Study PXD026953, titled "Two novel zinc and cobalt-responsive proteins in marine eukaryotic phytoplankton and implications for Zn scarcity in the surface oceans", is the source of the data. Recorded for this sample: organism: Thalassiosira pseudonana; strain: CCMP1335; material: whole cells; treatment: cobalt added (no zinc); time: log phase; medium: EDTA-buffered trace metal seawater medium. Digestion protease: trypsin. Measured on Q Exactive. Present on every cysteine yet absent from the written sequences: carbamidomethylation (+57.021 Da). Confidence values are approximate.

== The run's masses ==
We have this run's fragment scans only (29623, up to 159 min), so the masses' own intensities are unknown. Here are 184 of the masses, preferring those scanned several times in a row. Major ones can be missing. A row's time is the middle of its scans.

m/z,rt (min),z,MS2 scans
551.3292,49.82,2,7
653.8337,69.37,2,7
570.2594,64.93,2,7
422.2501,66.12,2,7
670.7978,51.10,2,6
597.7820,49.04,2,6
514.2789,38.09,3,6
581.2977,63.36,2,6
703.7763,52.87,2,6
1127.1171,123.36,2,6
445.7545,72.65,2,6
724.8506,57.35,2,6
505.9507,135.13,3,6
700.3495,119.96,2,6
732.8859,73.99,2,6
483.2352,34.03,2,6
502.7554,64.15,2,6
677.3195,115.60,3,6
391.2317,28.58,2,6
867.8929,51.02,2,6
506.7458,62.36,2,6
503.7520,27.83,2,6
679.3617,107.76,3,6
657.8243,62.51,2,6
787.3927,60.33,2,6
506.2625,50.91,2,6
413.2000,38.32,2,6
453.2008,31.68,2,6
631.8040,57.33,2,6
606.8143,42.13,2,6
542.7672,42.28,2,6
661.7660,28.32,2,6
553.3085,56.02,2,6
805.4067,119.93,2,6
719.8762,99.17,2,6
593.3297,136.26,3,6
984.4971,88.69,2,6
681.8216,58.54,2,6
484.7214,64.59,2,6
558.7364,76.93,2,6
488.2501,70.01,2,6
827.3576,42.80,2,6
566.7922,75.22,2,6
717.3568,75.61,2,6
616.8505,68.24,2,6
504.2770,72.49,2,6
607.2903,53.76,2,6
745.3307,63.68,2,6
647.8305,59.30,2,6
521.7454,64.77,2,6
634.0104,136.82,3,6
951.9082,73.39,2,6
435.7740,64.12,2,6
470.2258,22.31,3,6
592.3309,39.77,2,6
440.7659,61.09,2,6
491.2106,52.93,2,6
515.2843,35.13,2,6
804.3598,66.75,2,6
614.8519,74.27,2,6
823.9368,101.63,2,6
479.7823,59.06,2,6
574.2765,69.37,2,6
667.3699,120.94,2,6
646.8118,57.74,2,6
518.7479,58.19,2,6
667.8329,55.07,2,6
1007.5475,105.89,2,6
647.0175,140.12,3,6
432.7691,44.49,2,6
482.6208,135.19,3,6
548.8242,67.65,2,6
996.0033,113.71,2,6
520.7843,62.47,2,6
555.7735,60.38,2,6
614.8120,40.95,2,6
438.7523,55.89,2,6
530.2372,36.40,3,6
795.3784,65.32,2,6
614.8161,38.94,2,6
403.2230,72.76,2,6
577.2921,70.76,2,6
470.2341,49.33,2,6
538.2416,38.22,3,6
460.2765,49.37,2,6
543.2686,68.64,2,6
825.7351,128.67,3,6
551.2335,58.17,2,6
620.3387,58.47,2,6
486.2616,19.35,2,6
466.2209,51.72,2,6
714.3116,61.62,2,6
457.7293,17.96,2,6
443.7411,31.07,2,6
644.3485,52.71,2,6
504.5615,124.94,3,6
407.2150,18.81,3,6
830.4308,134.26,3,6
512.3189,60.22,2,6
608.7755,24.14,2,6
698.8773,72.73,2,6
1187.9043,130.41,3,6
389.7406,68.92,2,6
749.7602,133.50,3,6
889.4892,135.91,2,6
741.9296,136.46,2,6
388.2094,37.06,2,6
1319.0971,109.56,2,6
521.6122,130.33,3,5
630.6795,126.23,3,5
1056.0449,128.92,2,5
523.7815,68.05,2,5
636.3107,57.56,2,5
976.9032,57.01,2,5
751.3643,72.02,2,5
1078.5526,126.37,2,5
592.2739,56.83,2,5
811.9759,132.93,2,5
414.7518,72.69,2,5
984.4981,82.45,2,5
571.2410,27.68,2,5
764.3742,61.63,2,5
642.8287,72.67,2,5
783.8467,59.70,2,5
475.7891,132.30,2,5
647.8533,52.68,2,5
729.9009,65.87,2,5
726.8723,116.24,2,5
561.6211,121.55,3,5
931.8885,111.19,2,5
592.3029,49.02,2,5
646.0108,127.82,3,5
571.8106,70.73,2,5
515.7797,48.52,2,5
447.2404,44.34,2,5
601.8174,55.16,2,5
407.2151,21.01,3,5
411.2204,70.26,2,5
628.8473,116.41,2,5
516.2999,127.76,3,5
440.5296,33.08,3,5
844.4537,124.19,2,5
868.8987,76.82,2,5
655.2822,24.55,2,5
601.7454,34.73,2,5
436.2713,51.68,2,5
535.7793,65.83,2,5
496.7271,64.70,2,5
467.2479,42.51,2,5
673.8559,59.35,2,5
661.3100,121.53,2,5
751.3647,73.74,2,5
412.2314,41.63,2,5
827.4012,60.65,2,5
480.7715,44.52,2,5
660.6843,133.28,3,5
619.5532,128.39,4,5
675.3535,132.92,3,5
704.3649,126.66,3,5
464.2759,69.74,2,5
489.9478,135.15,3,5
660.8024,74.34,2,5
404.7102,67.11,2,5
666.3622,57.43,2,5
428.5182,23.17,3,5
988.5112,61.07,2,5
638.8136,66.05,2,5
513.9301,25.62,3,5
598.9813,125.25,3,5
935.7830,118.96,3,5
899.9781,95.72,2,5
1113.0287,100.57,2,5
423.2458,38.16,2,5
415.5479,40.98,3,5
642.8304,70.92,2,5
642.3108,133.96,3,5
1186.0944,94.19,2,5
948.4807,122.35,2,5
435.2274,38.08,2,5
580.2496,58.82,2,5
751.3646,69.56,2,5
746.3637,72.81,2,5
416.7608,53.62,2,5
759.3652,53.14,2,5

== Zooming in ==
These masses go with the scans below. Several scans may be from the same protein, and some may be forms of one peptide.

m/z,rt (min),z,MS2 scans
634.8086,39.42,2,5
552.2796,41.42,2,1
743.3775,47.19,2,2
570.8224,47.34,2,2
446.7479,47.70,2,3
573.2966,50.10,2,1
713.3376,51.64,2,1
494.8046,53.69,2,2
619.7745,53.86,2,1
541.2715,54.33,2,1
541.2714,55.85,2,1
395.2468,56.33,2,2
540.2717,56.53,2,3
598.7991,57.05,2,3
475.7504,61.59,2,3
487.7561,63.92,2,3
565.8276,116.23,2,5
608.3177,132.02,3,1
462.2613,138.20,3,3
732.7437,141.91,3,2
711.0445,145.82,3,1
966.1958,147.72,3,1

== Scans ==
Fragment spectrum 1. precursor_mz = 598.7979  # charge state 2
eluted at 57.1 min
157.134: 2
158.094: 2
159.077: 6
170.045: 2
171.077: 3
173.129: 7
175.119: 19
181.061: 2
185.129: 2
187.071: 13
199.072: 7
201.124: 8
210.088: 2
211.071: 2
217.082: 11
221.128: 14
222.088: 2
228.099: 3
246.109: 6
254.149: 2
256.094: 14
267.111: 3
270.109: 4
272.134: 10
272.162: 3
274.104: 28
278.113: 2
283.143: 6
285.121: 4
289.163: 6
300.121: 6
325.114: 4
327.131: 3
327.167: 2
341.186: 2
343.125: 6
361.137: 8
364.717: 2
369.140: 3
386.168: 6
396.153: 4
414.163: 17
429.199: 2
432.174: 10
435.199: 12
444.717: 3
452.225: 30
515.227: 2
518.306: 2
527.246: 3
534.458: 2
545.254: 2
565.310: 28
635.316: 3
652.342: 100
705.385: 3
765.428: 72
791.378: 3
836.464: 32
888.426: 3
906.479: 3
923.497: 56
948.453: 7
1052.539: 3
Proposed sequence: SGESALSIYNR - secure, 99%
From: methionine adenosyltransferase (AMS1, B8BY55, Thalassiosira pseudonana)
Assignments: 157.134 internal AL-CO, 158.094 y1-NH3+, 159.077 internal SA, 173.129 internal LS-CO, 175.119 y1+, 185.129 internal AL, 187.071 internal GE, 199.072 internal ES-H2O, 201.124 internal LS, 217.082 internal ES, 246.109 a3+, 254.149 internal SAL-H2O, 256.094 b3-H2O+, 272.134 y2-NH3+, 272.162 internal SAL, 274.104 b3+, 278.113 internal YN, 289.163 y2+, 343.125 b4-H2O+, 361.137 b4+, 414.163 b5-H2O+, 432.174 b5+, 435.199 y3-NH3+, 452.225 y3+, 527.246 b6-H2O+, 545.254 b6+, 565.310 y4+, 635.316 y5-NH3+, 652.342 y5+, 765.428 y6+, 836.464 y7+, 923.497 y8+, 1052.539 y9+

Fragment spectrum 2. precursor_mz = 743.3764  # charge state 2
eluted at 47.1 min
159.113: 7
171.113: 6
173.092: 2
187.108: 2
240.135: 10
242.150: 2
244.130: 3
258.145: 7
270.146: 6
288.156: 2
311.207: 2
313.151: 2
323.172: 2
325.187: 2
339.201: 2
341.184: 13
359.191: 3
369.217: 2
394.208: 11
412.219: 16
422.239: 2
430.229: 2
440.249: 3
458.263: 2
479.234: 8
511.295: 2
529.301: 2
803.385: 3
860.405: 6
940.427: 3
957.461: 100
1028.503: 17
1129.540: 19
Proposed sequence: AVSVTAPGGGPCTGVR - probable, 90%
From: Cold-shock DNA-binding domain-containing protein (THAPSDRAFT_264865, B8CFX9, Thalassiosira pseudonana)
Assignments: 159.113 internal VS-CO, 171.113 b2+, 173.092 internal TA, 187.108 internal VS, 240.135 b3-H2O+, 258.145 b3+, 270.146 internal TAP, 288.156 internal SVT, 339.201 b4-H2O+, 359.191 internal SVTA, 369.217 internal VTAP, 440.249 b5-H2O+, 458.263 b5+, 479.234 y10++, 511.295 b6-H2O+, 529.301 b6+, 803.385 y8+, 860.405 y9+, 940.427 y10-NH3+, 957.461 y10+, 1028.503 y11+, 1129.540 y12+

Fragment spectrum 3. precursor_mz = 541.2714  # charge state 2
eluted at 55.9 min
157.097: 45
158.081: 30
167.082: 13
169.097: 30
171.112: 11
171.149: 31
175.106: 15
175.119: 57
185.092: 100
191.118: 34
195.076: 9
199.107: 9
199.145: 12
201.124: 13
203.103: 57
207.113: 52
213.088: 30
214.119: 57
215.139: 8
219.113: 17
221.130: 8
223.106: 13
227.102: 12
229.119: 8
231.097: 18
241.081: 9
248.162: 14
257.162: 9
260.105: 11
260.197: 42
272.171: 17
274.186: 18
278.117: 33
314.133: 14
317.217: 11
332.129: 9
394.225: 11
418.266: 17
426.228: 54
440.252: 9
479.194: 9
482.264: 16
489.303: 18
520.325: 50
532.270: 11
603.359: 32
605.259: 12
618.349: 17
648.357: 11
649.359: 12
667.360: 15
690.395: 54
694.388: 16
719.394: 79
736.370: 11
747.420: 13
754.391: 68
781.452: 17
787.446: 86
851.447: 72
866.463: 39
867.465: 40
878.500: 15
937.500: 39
Proposed sequence: ETPSM[+15.9949]FVVR - secure, 99%
From: UDP-glucose 6-dehydrogenase (UGDH1, B8CCA5, Thalassiosira pseudonana)
Assignments: 175.119 y1+, 203.103 a2+, 213.088 b2-H2O+, 231.097 b2+, 257.162 y2-NH3+, 274.186 y2+, 332.129 internal PSM[+15.9949], 394.225 y7-CH4SO++, 426.228 y7++, 479.194 internal PSM[+15.9949]F, 520.325 y4+, 532.270 prec-H2O++, 603.359 y5-CH4SO+, 667.360 y5+, 690.395 y6-CH4SO+, 754.391 y6+, 787.446 y7-CH4SO+, 851.447 y7+

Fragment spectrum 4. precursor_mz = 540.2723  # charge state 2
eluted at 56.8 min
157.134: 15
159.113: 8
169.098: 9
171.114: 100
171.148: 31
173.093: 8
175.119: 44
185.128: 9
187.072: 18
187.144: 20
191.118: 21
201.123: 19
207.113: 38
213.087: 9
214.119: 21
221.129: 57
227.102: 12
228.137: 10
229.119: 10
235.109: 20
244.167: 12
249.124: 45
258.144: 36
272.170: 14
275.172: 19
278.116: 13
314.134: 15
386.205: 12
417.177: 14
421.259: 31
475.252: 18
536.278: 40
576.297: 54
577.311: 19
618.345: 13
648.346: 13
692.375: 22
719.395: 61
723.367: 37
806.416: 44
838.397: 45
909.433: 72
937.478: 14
Proposed sequence: GLADFTAEQK - secure, 99%
From: J domain-containing protein (THAPSDRAFT_26957, B8BTM0, Thalassiosira pseudonana)
Assignments: 171.114 b2+, 258.144 y2-NH3+, 275.172 y2+, 386.205 y3-H2O+, 475.252 y4+, 576.297 y5+, 723.367 y6+, 838.397 y7+, 909.433 y8+

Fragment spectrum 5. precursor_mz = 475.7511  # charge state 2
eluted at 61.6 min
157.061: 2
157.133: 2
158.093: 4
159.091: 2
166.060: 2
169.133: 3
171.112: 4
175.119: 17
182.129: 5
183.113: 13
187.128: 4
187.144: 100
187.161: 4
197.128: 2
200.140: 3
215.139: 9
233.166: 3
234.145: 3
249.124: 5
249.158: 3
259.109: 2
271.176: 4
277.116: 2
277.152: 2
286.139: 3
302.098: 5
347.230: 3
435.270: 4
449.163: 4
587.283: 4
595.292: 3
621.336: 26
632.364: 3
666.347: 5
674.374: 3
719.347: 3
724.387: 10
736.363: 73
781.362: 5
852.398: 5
Proposed sequence: TIDGEFIR - probable, 90%
From: WSC domain-containing protein (THAPSDRAFT_25912, B8CGR0, Thalassiosira pseudonana)
Assignments: 158.093 y1-NH3+, 175.119 y1+, 187.144 a2+, 197.128 b2-H2O+, 215.139 b2+, 249.124 internal EF-CO, 259.109 internal EF-H2O, 271.176 y2-NH3+, 277.116 internal EF, 286.139 internal IDG, 302.098 internal DGE, 435.270 y3+, 621.336 y5+, 736.363 y6+

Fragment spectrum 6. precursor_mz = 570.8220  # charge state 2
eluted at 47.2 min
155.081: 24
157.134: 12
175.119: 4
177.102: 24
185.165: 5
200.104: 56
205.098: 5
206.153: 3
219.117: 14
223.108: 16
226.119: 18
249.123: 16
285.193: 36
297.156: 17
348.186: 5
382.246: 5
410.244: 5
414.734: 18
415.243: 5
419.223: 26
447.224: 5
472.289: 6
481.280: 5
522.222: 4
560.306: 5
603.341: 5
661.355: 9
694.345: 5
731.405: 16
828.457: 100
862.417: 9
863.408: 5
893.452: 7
Proposed sequence: AGAIPGAAIANSK - secure, 99%
From: PH domain-containing protein (THAPSDRAFT_23829, B8C7C0, Thalassiosira pseudonana)
Assignments: 155.081 internal PG, 200.104 b3+, 226.119 internal PGA, 297.156 internal PGAA, 348.186 y3+, 382.246 a5+, 410.244 b5+, 414.734 y9++, 419.223 y4+, 481.280 internal PGAAIA, 603.341 y6+, 731.405 y8+, 828.457 y9+

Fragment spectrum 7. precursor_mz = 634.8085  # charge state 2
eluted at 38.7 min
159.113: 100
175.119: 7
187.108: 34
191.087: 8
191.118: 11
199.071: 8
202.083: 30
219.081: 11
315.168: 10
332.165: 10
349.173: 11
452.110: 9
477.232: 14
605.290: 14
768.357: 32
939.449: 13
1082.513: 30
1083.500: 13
Proposed sequence: SVSNLYQQSDK - secure, 99%
From: Lysophosphatidic acid acyltransferase-like protein (THAPSDRAFT_260812, B8BPY3, Thalassiosira pseudonana)
Assignments: 159.113 a2+, 187.108 b2+, 202.083 internal SN, 315.168 internal SNL, 349.173 y3+, 477.232 y4+, 605.290 y5+, 768.357 y6+, 1082.513 y9+

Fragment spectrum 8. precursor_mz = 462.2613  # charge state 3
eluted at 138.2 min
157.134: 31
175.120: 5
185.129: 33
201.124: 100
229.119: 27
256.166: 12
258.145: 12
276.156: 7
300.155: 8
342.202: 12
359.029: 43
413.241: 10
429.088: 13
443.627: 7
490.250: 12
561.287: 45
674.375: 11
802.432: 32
Proposed sequence: DILAAVGALADVEK - secure, 99%
From: RL4e, ribosomal protein 4e 60S large ribosomal subunit (RL4e, B8C239, Thalassiosira pseudonana)
Assignments: 157.134 internal LA-CO, 185.129 internal LA, 201.124 a2+, 229.119 b2+, 256.166 internal LAA, 258.145 y2-H2O+, 276.156 y2+, 300.155 internal LAD, 342.202 b3+, 413.241 b4+, 490.250 y4+, 561.287 y5+, 674.375 y6+, 802.432 y8+

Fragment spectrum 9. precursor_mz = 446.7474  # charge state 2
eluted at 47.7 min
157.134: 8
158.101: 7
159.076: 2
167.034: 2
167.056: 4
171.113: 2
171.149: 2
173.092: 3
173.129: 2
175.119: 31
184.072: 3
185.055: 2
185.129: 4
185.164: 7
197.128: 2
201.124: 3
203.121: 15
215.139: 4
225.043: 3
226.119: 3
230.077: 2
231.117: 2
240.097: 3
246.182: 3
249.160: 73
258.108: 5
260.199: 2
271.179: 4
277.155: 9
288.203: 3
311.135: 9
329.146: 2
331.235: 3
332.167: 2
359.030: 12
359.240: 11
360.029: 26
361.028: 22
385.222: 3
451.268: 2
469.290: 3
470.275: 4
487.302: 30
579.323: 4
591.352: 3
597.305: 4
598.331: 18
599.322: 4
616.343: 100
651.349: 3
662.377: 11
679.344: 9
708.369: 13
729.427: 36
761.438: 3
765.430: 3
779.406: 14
Proposed sequence: YLEQALR - secure, 99%
From: PH domain-containing protein (THAPSDRAFT_23829, B8C7C0, Thalassiosira pseudonana)
Assignments: 157.134 internal AL-CO, 175.119 y1+, 185.129 internal AL, 240.097 internal EQ-H2O, 249.160 a2+, 258.108 internal EQ, 271.179 y2-NH3+, 277.155 b2+, 288.203 y2+, 311.135 internal EQA-H2O, 329.146 internal EQA, 359.240 y3+, 469.290 y4-H2O+, 470.275 y4-NH3+, 487.302 y4+, 598.331 y5-H2O+, 599.322 y5-NH3+, 616.343 y5+, 729.427 y6+

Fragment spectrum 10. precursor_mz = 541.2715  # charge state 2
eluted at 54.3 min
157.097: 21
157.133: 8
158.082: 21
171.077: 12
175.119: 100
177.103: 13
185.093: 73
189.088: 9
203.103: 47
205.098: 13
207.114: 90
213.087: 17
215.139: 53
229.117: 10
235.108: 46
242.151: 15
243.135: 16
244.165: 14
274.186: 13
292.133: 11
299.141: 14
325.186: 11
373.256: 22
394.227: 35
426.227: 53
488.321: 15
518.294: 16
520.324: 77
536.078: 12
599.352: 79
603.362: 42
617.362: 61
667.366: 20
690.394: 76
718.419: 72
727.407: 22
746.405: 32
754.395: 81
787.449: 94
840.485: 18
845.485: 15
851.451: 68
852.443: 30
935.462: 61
Same precursor as scan 3, but 2 min earlier. The peaks in common include scan 3's y1+, y2+, y4+, y5+, y6+, y7+ and y7++.
Proposed sequence: ETPSM[+15.9949]FVVR - secure, 99%
From: UDP-glucose 6-dehydrogenase (UGDH1, B8CCA5, Thalassiosira pseudonana)
Assignments: 175.119 y1+, 203.103 a2+, 213.087 b2-H2O+, 274.186 y2+, 373.256 y3+, 394.227 y7-CH4SO++, 426.227 y7++, 520.324 y4+, 603.362 y5-CH4SO+, 667.366 y5+, 690.394 y6-CH4SO+, 754.395 y6+, 787.449 y7-CH4SO+, 851.451 y7+, 935.462 y8-NH3+

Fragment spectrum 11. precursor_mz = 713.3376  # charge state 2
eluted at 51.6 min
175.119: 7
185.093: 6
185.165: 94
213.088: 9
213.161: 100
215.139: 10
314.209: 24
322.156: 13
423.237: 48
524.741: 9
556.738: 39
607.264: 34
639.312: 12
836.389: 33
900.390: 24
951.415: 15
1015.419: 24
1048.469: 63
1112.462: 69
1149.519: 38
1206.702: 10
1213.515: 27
Proposed sequence: VITPDNM[+15.9949]TDFTR - secure, 99%
From: Histone deacetylase (THAPSDRAFT_41025, B8C5S2, Thalassiosira pseudonana)
Assignments: 175.119 y1+, 185.093 internal PD-CO, 185.165 a2+, 213.088 internal PD, 213.161 b2+, 215.139 internal IT, 314.209 b3+, 423.237 y3+, 524.741 y9-CH4SO++, 556.738 y9++, 607.264 y10++, 639.312 y5+, 836.389 y7-CH4SO+, 900.390 y7+, 951.415 y8-CH4SO+, 1015.419 y8+, 1048.469 y9-CH4SO+, 1112.462 y9+, 1149.519 y10-CH4SO+, 1213.515 y10+

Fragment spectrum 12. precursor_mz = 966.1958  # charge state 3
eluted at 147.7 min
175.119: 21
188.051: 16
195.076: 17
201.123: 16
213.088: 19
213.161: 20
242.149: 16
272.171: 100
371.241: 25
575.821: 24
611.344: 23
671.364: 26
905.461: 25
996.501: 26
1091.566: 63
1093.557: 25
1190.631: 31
Proposed sequence: VLIGGVQSPEGLAAAETLVSVYANWVPR - probable, 90%
From: UDP-glucose 6-dehydrogenase (UGDH1, B8CCA5, Thalassiosira pseudonana)
Assignments: 175.119 y1+, 213.161 b2+, 242.149 internal GLA, 272.171 y2+, 371.241 y3+, 671.364 y5+, 905.461 y7+, 1091.566 y9+, 1190.631 y10+

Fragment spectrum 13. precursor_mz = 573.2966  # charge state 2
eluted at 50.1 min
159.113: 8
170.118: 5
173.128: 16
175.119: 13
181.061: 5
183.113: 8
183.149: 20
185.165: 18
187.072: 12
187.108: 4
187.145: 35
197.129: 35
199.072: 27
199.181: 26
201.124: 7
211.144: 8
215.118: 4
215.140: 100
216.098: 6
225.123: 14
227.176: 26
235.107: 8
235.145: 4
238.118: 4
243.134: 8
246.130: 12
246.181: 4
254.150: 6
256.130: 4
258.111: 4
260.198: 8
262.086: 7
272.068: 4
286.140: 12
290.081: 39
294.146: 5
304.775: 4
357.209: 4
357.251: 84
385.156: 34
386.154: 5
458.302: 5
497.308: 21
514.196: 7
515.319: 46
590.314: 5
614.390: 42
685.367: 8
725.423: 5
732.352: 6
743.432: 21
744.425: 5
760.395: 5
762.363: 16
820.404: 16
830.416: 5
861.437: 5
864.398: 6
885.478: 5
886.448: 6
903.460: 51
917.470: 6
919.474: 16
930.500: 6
Proposed sequence: EICEVGTPIK - secure, 99%
From: MIR domain-containing protein (THAPSDRAFT_30971, B8BQW2, Thalassiosira pseudonana)
Assignments: 183.149 internal PI-CO, 211.144 internal PI, 215.140 a2+, 225.123 b2-H2O+, 238.118 internal GTP-H2O, 243.134 b2+, 256.130 internal GTP, 260.198 y2+, 262.086 internal CE-CO, 286.140 internal EVG, 290.081 internal CE, 357.251 y3+, 385.156 b3-H2O+, 458.302 y4+, 497.308 y5-H2O+, 514.196 b4-H2O+, 515.319 y5+, 614.390 y6+, 725.423 y7-H2O+, 743.432 y7+, 903.460 y8+

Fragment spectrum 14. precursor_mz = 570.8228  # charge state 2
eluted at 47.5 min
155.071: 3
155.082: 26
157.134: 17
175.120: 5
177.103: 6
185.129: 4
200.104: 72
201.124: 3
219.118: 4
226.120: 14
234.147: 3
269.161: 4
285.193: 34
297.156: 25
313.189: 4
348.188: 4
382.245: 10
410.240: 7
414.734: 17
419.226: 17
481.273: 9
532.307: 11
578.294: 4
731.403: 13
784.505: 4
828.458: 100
Same precursor as scan 6 and at about the same time. The peaks in common include scan 6's b3+, b5+, y3+, y4+, y8+, y9+ and y9++.
Proposed sequence: AGAIPGAAIANSK - secure, 99%
From: PH domain-containing protein (THAPSDRAFT_23829, B8C7C0, Thalassiosira pseudonana)
Assignments: 155.082 internal PG, 157.134 internal AI-CO, 185.129 internal AI, 200.104 b3+, 226.120 internal PGA, 234.147 y2+, 285.193 a4+, 297.156 internal PGAA, 313.189 b4+, 348.188 y3+, 382.245 a5+, 410.240 b5+, 414.734 y9++, 419.226 y4+, 532.307 y5+, 731.403 y8+, 828.458 y9+

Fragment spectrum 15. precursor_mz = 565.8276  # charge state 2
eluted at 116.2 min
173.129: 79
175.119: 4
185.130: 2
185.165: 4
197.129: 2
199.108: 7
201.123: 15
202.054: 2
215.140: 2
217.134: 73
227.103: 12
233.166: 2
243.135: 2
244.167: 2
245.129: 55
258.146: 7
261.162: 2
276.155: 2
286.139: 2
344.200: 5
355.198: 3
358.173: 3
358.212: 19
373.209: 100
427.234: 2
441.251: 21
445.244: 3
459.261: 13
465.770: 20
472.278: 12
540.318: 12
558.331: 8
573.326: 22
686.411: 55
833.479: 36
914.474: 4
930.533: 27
Proposed sequence: SIPFLTVPEK - secure, 99%
From: Fucoxanthin chl a/c light-harvesting protein (Lhcr3, B8C2K6, Thalassiosira pseudonana)
Assignments: 173.129 a2+, 197.129 internal VP, 199.108 internal PE-CO, 201.123 b2+, 215.140 internal LT, 217.134 internal PF-CO, 227.103 internal PE, 233.166 internal FL-CO, 245.129 internal PF, 258.146 y2-H2O+, 261.162 internal FL, 276.155 y2+, 355.198 y3-H2O+, 358.212 internal IPF, 373.209 y3+, 427.234 b4-H2O+, 445.244 b4+, 459.261 internal PFLT, 465.770 y8++, 472.278 y4+, 540.318 b5-H2O+, 558.331 b5+, 573.326 y5+, 686.411 y6+, 833.479 y7+, 930.533 y8+

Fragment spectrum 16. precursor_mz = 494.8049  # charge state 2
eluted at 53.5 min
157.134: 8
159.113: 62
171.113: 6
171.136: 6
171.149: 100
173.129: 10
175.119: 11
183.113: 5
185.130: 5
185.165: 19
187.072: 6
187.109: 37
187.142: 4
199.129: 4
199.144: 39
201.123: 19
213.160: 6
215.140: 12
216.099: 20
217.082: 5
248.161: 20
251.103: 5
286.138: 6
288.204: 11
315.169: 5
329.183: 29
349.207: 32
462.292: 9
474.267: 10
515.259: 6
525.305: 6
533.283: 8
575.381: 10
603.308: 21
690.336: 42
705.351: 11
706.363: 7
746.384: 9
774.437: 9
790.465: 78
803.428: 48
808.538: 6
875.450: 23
Proposed sequence: VVTNLITTK - secure, 99%
From: Citrate transporter-like domain-containing protein (THAPSDRAFT_15027, B8C1R0, Thalassiosira pseudonana)
Assignments: 171.149 a2+, 199.144 b2+, 248.161 y2+, 315.169 internal VTN, 329.183 internal TNL, 349.207 y3+, 462.292 y4+, 575.381 y5+, 790.465 y7+

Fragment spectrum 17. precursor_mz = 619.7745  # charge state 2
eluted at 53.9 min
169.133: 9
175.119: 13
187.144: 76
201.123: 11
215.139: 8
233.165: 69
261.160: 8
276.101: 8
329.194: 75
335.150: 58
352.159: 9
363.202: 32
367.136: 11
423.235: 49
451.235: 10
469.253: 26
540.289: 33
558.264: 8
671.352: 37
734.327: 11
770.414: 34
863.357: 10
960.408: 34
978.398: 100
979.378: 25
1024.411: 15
Proposed sequence: FIDENGLDCR - probable, 85%
From: Ribulose-phosphate 3-epimerase (THAPSDRAFT_270306, B8BWB1, Thalassiosira pseudonana)
Assignments: 175.119 y1+, 233.165 a2+, 261.160 b2+, 335.150 y2+, 734.327 y6+, 978.398 y8+

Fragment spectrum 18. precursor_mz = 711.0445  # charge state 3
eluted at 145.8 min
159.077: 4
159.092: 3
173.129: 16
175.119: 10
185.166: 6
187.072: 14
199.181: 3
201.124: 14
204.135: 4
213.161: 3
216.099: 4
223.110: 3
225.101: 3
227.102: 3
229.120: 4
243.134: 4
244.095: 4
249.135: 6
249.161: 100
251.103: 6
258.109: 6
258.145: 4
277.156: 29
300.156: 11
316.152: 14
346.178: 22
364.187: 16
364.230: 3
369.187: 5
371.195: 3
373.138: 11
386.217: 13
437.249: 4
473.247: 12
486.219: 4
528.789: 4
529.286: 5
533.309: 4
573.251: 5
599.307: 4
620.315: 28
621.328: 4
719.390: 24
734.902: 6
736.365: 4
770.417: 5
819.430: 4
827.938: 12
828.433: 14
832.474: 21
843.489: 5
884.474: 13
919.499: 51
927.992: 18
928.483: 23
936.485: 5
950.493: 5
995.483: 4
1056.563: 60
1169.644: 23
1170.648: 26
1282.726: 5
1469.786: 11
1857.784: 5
Proposed sequence: LYSLDAGEIIHSLVFSPNR - secure, 99%
From: Guanine nucleotide binding protein beta subunit-like protein (THAPSDRAFT_26063, B8BQ72, Thalassiosira pseudonana)
Assignments: 159.077 internal DA-CO, 173.129 internal SL-CO, 175.119 y1+, 185.166 internal LV-CO, 187.072 internal DA, 201.124 internal SL, 213.161 internal LV, 223.110 internal YS-CO, 225.101 internal HS, 229.120 internal LD, 243.134 internal EI, 244.095 internal DAG, 249.161 a2+, 251.103 internal YS, 258.109 internal AGE, 277.156 b2+, 300.156 internal LDA, 316.152 internal SLD, 346.178 b3-H2O+, 364.187 b3+, 369.187 y3-NH3+, 371.195 internal AGEI, 373.138 internal DAGE, 386.217 y3+, 437.249 internal HSLV, 473.247 y4+, 528.789 y9++, 529.286 y9++ isotope, 620.315 y5+, 719.390 y6+, 734.902 y13++, 770.417 y14++, 819.430 y15-NH3++, 827.938 y15++, 828.433 y15++ isotope, 832.474 y7+, 884.474 y16++, 919.499 y8+, 927.992 y17++, 1056.563 y9+, 1169.644 y10+, 1170.648 y10+ isotope, 1282.726 y11+

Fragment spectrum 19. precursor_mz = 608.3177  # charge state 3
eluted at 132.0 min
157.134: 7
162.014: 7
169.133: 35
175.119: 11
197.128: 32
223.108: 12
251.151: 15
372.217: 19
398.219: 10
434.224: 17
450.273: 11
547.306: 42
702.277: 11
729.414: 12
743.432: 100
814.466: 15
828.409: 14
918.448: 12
Proposed sequence: IHFM[+15.9949]LTSYAPVISAEK - probable, 90%
From: Tubulin alpha chain (TUB1, B8C832, Thalassiosira pseudonana)
Assignments: 169.133 internal PV-CO, 197.128 internal PV, 251.151 b2+, 372.217 y7++, 398.219 b3+, 434.224 y4+, 547.306 y5+, 743.432 y7+, 814.466 y8+, 828.409 b7-H2O+

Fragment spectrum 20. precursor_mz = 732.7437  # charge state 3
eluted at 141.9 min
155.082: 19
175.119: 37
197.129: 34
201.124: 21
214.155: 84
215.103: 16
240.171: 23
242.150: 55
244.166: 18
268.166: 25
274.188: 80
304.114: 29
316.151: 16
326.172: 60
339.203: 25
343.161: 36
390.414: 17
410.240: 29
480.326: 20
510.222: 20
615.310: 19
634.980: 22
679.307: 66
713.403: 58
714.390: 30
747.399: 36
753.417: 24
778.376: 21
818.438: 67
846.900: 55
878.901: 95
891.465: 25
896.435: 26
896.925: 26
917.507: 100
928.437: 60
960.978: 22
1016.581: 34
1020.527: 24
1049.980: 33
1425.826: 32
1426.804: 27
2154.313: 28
Proposed sequence: QLTSDILPGIAAVVASSSNKPK - probable, 90%
From: SOUL heme-binding protein (THAPSDRAFT_22096, B8C108, Thalassiosira pseudonana)
Assignments: 214.155 a2+, 242.150 b2+, 244.166 y2+, 268.166 internal LPG, 304.114 internal TSD, 316.151 internal SDI, 326.172 b3-NH3+, 339.203 internal PGIA, 410.240 internal PGIAA, 713.403 y15++, 747.399 y7+, 753.417 b7-H2O+, 818.438 y8+, 917.507 y9+, 1016.581 y10+

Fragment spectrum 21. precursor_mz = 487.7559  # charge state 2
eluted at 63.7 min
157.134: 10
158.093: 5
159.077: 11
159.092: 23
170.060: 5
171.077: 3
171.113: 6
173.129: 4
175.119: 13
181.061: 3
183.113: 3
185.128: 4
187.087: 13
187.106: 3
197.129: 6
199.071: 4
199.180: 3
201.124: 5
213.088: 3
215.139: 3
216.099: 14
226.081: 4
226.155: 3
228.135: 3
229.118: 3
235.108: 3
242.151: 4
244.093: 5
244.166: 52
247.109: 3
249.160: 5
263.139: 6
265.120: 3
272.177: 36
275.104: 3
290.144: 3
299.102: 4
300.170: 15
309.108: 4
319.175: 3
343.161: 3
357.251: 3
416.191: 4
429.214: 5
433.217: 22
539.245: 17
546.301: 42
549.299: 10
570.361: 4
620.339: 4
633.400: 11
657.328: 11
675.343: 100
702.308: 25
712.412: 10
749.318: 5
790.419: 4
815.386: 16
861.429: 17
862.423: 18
Proposed sequence: LWEINSGR - secure, 99%
From: Guanine nucleotide binding protein beta subunit-like protein (THAPSDRAFT_26063, B8BQ72, Thalassiosira pseudonana)
Assignments: 158.093 y1-NH3+, 159.092 immonium W, 175.119 y1+, 228.135 internal IN, 272.177 a2+, 300.170 b2+, 319.175 y3+, 416.191 y4-NH3+, 429.214 b3+, 433.217 y4+, 546.301 y5+, 657.328 y6-H2O+, 675.343 y6+, 861.429 y7+

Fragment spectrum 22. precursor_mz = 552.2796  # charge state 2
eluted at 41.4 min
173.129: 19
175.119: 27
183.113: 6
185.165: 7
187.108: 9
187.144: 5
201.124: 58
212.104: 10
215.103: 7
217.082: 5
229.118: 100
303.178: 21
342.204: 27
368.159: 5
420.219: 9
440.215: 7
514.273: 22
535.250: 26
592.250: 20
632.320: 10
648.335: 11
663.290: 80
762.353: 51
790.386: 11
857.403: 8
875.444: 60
Proposed sequence: VELVACEQR - secure, 99%
From: PH domain-containing protein (THAPSDRAFT_23829, B8C7C0, Thalassiosira pseudonana)
Assignments: 175.119 y1+, 201.124 a2+, 229.118 b2+, 303.178 y2+, 342.204 b3+, 592.250 y4+, 663.290 y5+, 762.353 y6+, 875.444 y7+

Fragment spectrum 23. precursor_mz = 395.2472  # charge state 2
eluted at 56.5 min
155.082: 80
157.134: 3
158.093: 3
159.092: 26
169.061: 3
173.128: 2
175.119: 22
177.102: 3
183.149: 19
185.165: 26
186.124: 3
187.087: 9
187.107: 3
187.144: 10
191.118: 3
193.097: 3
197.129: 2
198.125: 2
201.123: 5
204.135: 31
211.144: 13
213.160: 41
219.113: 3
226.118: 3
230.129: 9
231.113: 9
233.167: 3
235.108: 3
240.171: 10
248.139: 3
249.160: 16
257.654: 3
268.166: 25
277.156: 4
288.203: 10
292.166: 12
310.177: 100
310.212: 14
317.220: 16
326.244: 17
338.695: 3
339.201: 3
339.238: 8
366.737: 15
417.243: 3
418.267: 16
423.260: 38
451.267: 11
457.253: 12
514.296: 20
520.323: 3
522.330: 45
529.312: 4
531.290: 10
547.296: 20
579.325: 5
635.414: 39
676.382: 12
Proposed sequence: GPLVIYK - secure, 99%
From: RL4e, ribosomal protein 4e 60S large ribosomal subunit (RL4e, B8C239, Thalassiosira pseudonana)
Assignments: 155.082 b2+, 183.149 internal PL-CO, 185.165 internal LV-CO, 211.144 internal PL, 213.160 internal LV, 240.171 a3+, 249.160 internal IY-CO, 268.166 b3+, 277.156 internal IY, 292.166 y2-H2O+, 310.177 y2+, 310.212 internal PLV, 326.244 internal LVI, 366.737 y6++, 423.260 y3+, 522.330 y4+, 635.414 y5+

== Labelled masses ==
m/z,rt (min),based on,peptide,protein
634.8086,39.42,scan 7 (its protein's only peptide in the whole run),SVSNLYQQSDK,Lysophosphatidic acid acyltransferase-like protein (B8BPY3) (rests on one peptide)
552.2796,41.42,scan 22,VELVACEQR,PH domain-containing protein (B8C7C0)
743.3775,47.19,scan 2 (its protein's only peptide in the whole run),AVSVTAPGGGPCTGVR,Cold-shock DNA-binding domain-containing protein (B8CFX9) (rests on one peptide)
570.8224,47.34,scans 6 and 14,AGAIPGAAIANSK,PH domain-containing protein (B8C7C0)
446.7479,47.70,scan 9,YLEQALR,PH domain-containing protein (B8C7C0)
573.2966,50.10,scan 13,EICEVGTPIK,MIR domain-containing protein (B8BQW2)
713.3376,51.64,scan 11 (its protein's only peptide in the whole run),VITPDNM[+15.9949]TDFTR,Histone deacetylase (B8C5S2) (rests on one peptide)
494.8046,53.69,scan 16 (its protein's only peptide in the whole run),VVTNLITTK,Citrate transporter-like domain-containing protein (B8C1R0) (rests on one peptide)
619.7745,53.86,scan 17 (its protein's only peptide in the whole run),FIDENGLDCR,Ribulose-phosphate 3-epimerase (B8BWB1) (rests on one peptide)
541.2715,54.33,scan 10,ETPSM[+15.9949]FVVR,UGDH1
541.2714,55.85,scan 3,ETPSM[+15.9949]FVVR,UGDH1
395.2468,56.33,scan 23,GPLVIYK,RL4e
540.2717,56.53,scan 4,GLADFTAEQK,J domain-containing protein (B8BTM0)
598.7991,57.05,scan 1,SGESALSIYNR,AMS1
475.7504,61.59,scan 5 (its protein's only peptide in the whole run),TIDGEFIR,WSC domain-containing protein (B8CGR0) (rests on one peptide)
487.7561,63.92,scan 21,LWEINSGR,Guanine nucleotide binding protein beta subunit-like protein (B8BQ72)
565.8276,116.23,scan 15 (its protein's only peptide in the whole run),SIPFLTVPEK,Lhcr3 (rests on one peptide)
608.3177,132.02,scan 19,IHFM[+15.9949]LTSYAPVISAEK,TUB1
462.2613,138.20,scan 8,DILAAVGALADVEK,RL4e
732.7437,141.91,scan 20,QLTSDILPGIAAVVASSSNKPK,SOUL heme-binding protein (B8C108)
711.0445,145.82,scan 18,LYSLDAGEIIHSLVFSPNR,Guanine nucleotide binding protein beta subunit-like protein (B8BQ72)
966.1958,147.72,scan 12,VLIGGVQSPEGLAAAETLVSVYANWVPR,UGDH1

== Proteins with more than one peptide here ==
- Scans 3, 10 and 12: 2 peptides of UDP-glucose 6-dehydrogenase (UGDH1, B8CCA5, Thalassiosira pseudonana). These scans cover residues 179-206 and 348-356 of its 475 residues.
- Scans 6, 9, 14 and 22: 3 peptides of PH domain-containing protein (THAPSDRAFT_23829, B8C7C0, Thalassiosira pseudonana). These scans cover residues 279-287, 372-384 and 746-752 of its 837 residues.
- Scans 8 and 23: 2 peptides of RL4e, ribosomal protein 4e 60S large ribosomal subunit (RL4e, B8C239, Thalassiosira pseudonana). These scans cover residues 167-180 and 204-210 of its 378 residues.
- Scans 18 and 21: 2 peptides of Guanine nucleotide binding protein beta subunit-like protein (THAPSDRAFT_26063, B8BQ72, Thalassiosira pseudonana). These scans cover residues 93-100 and 233-251 of its 326 residues.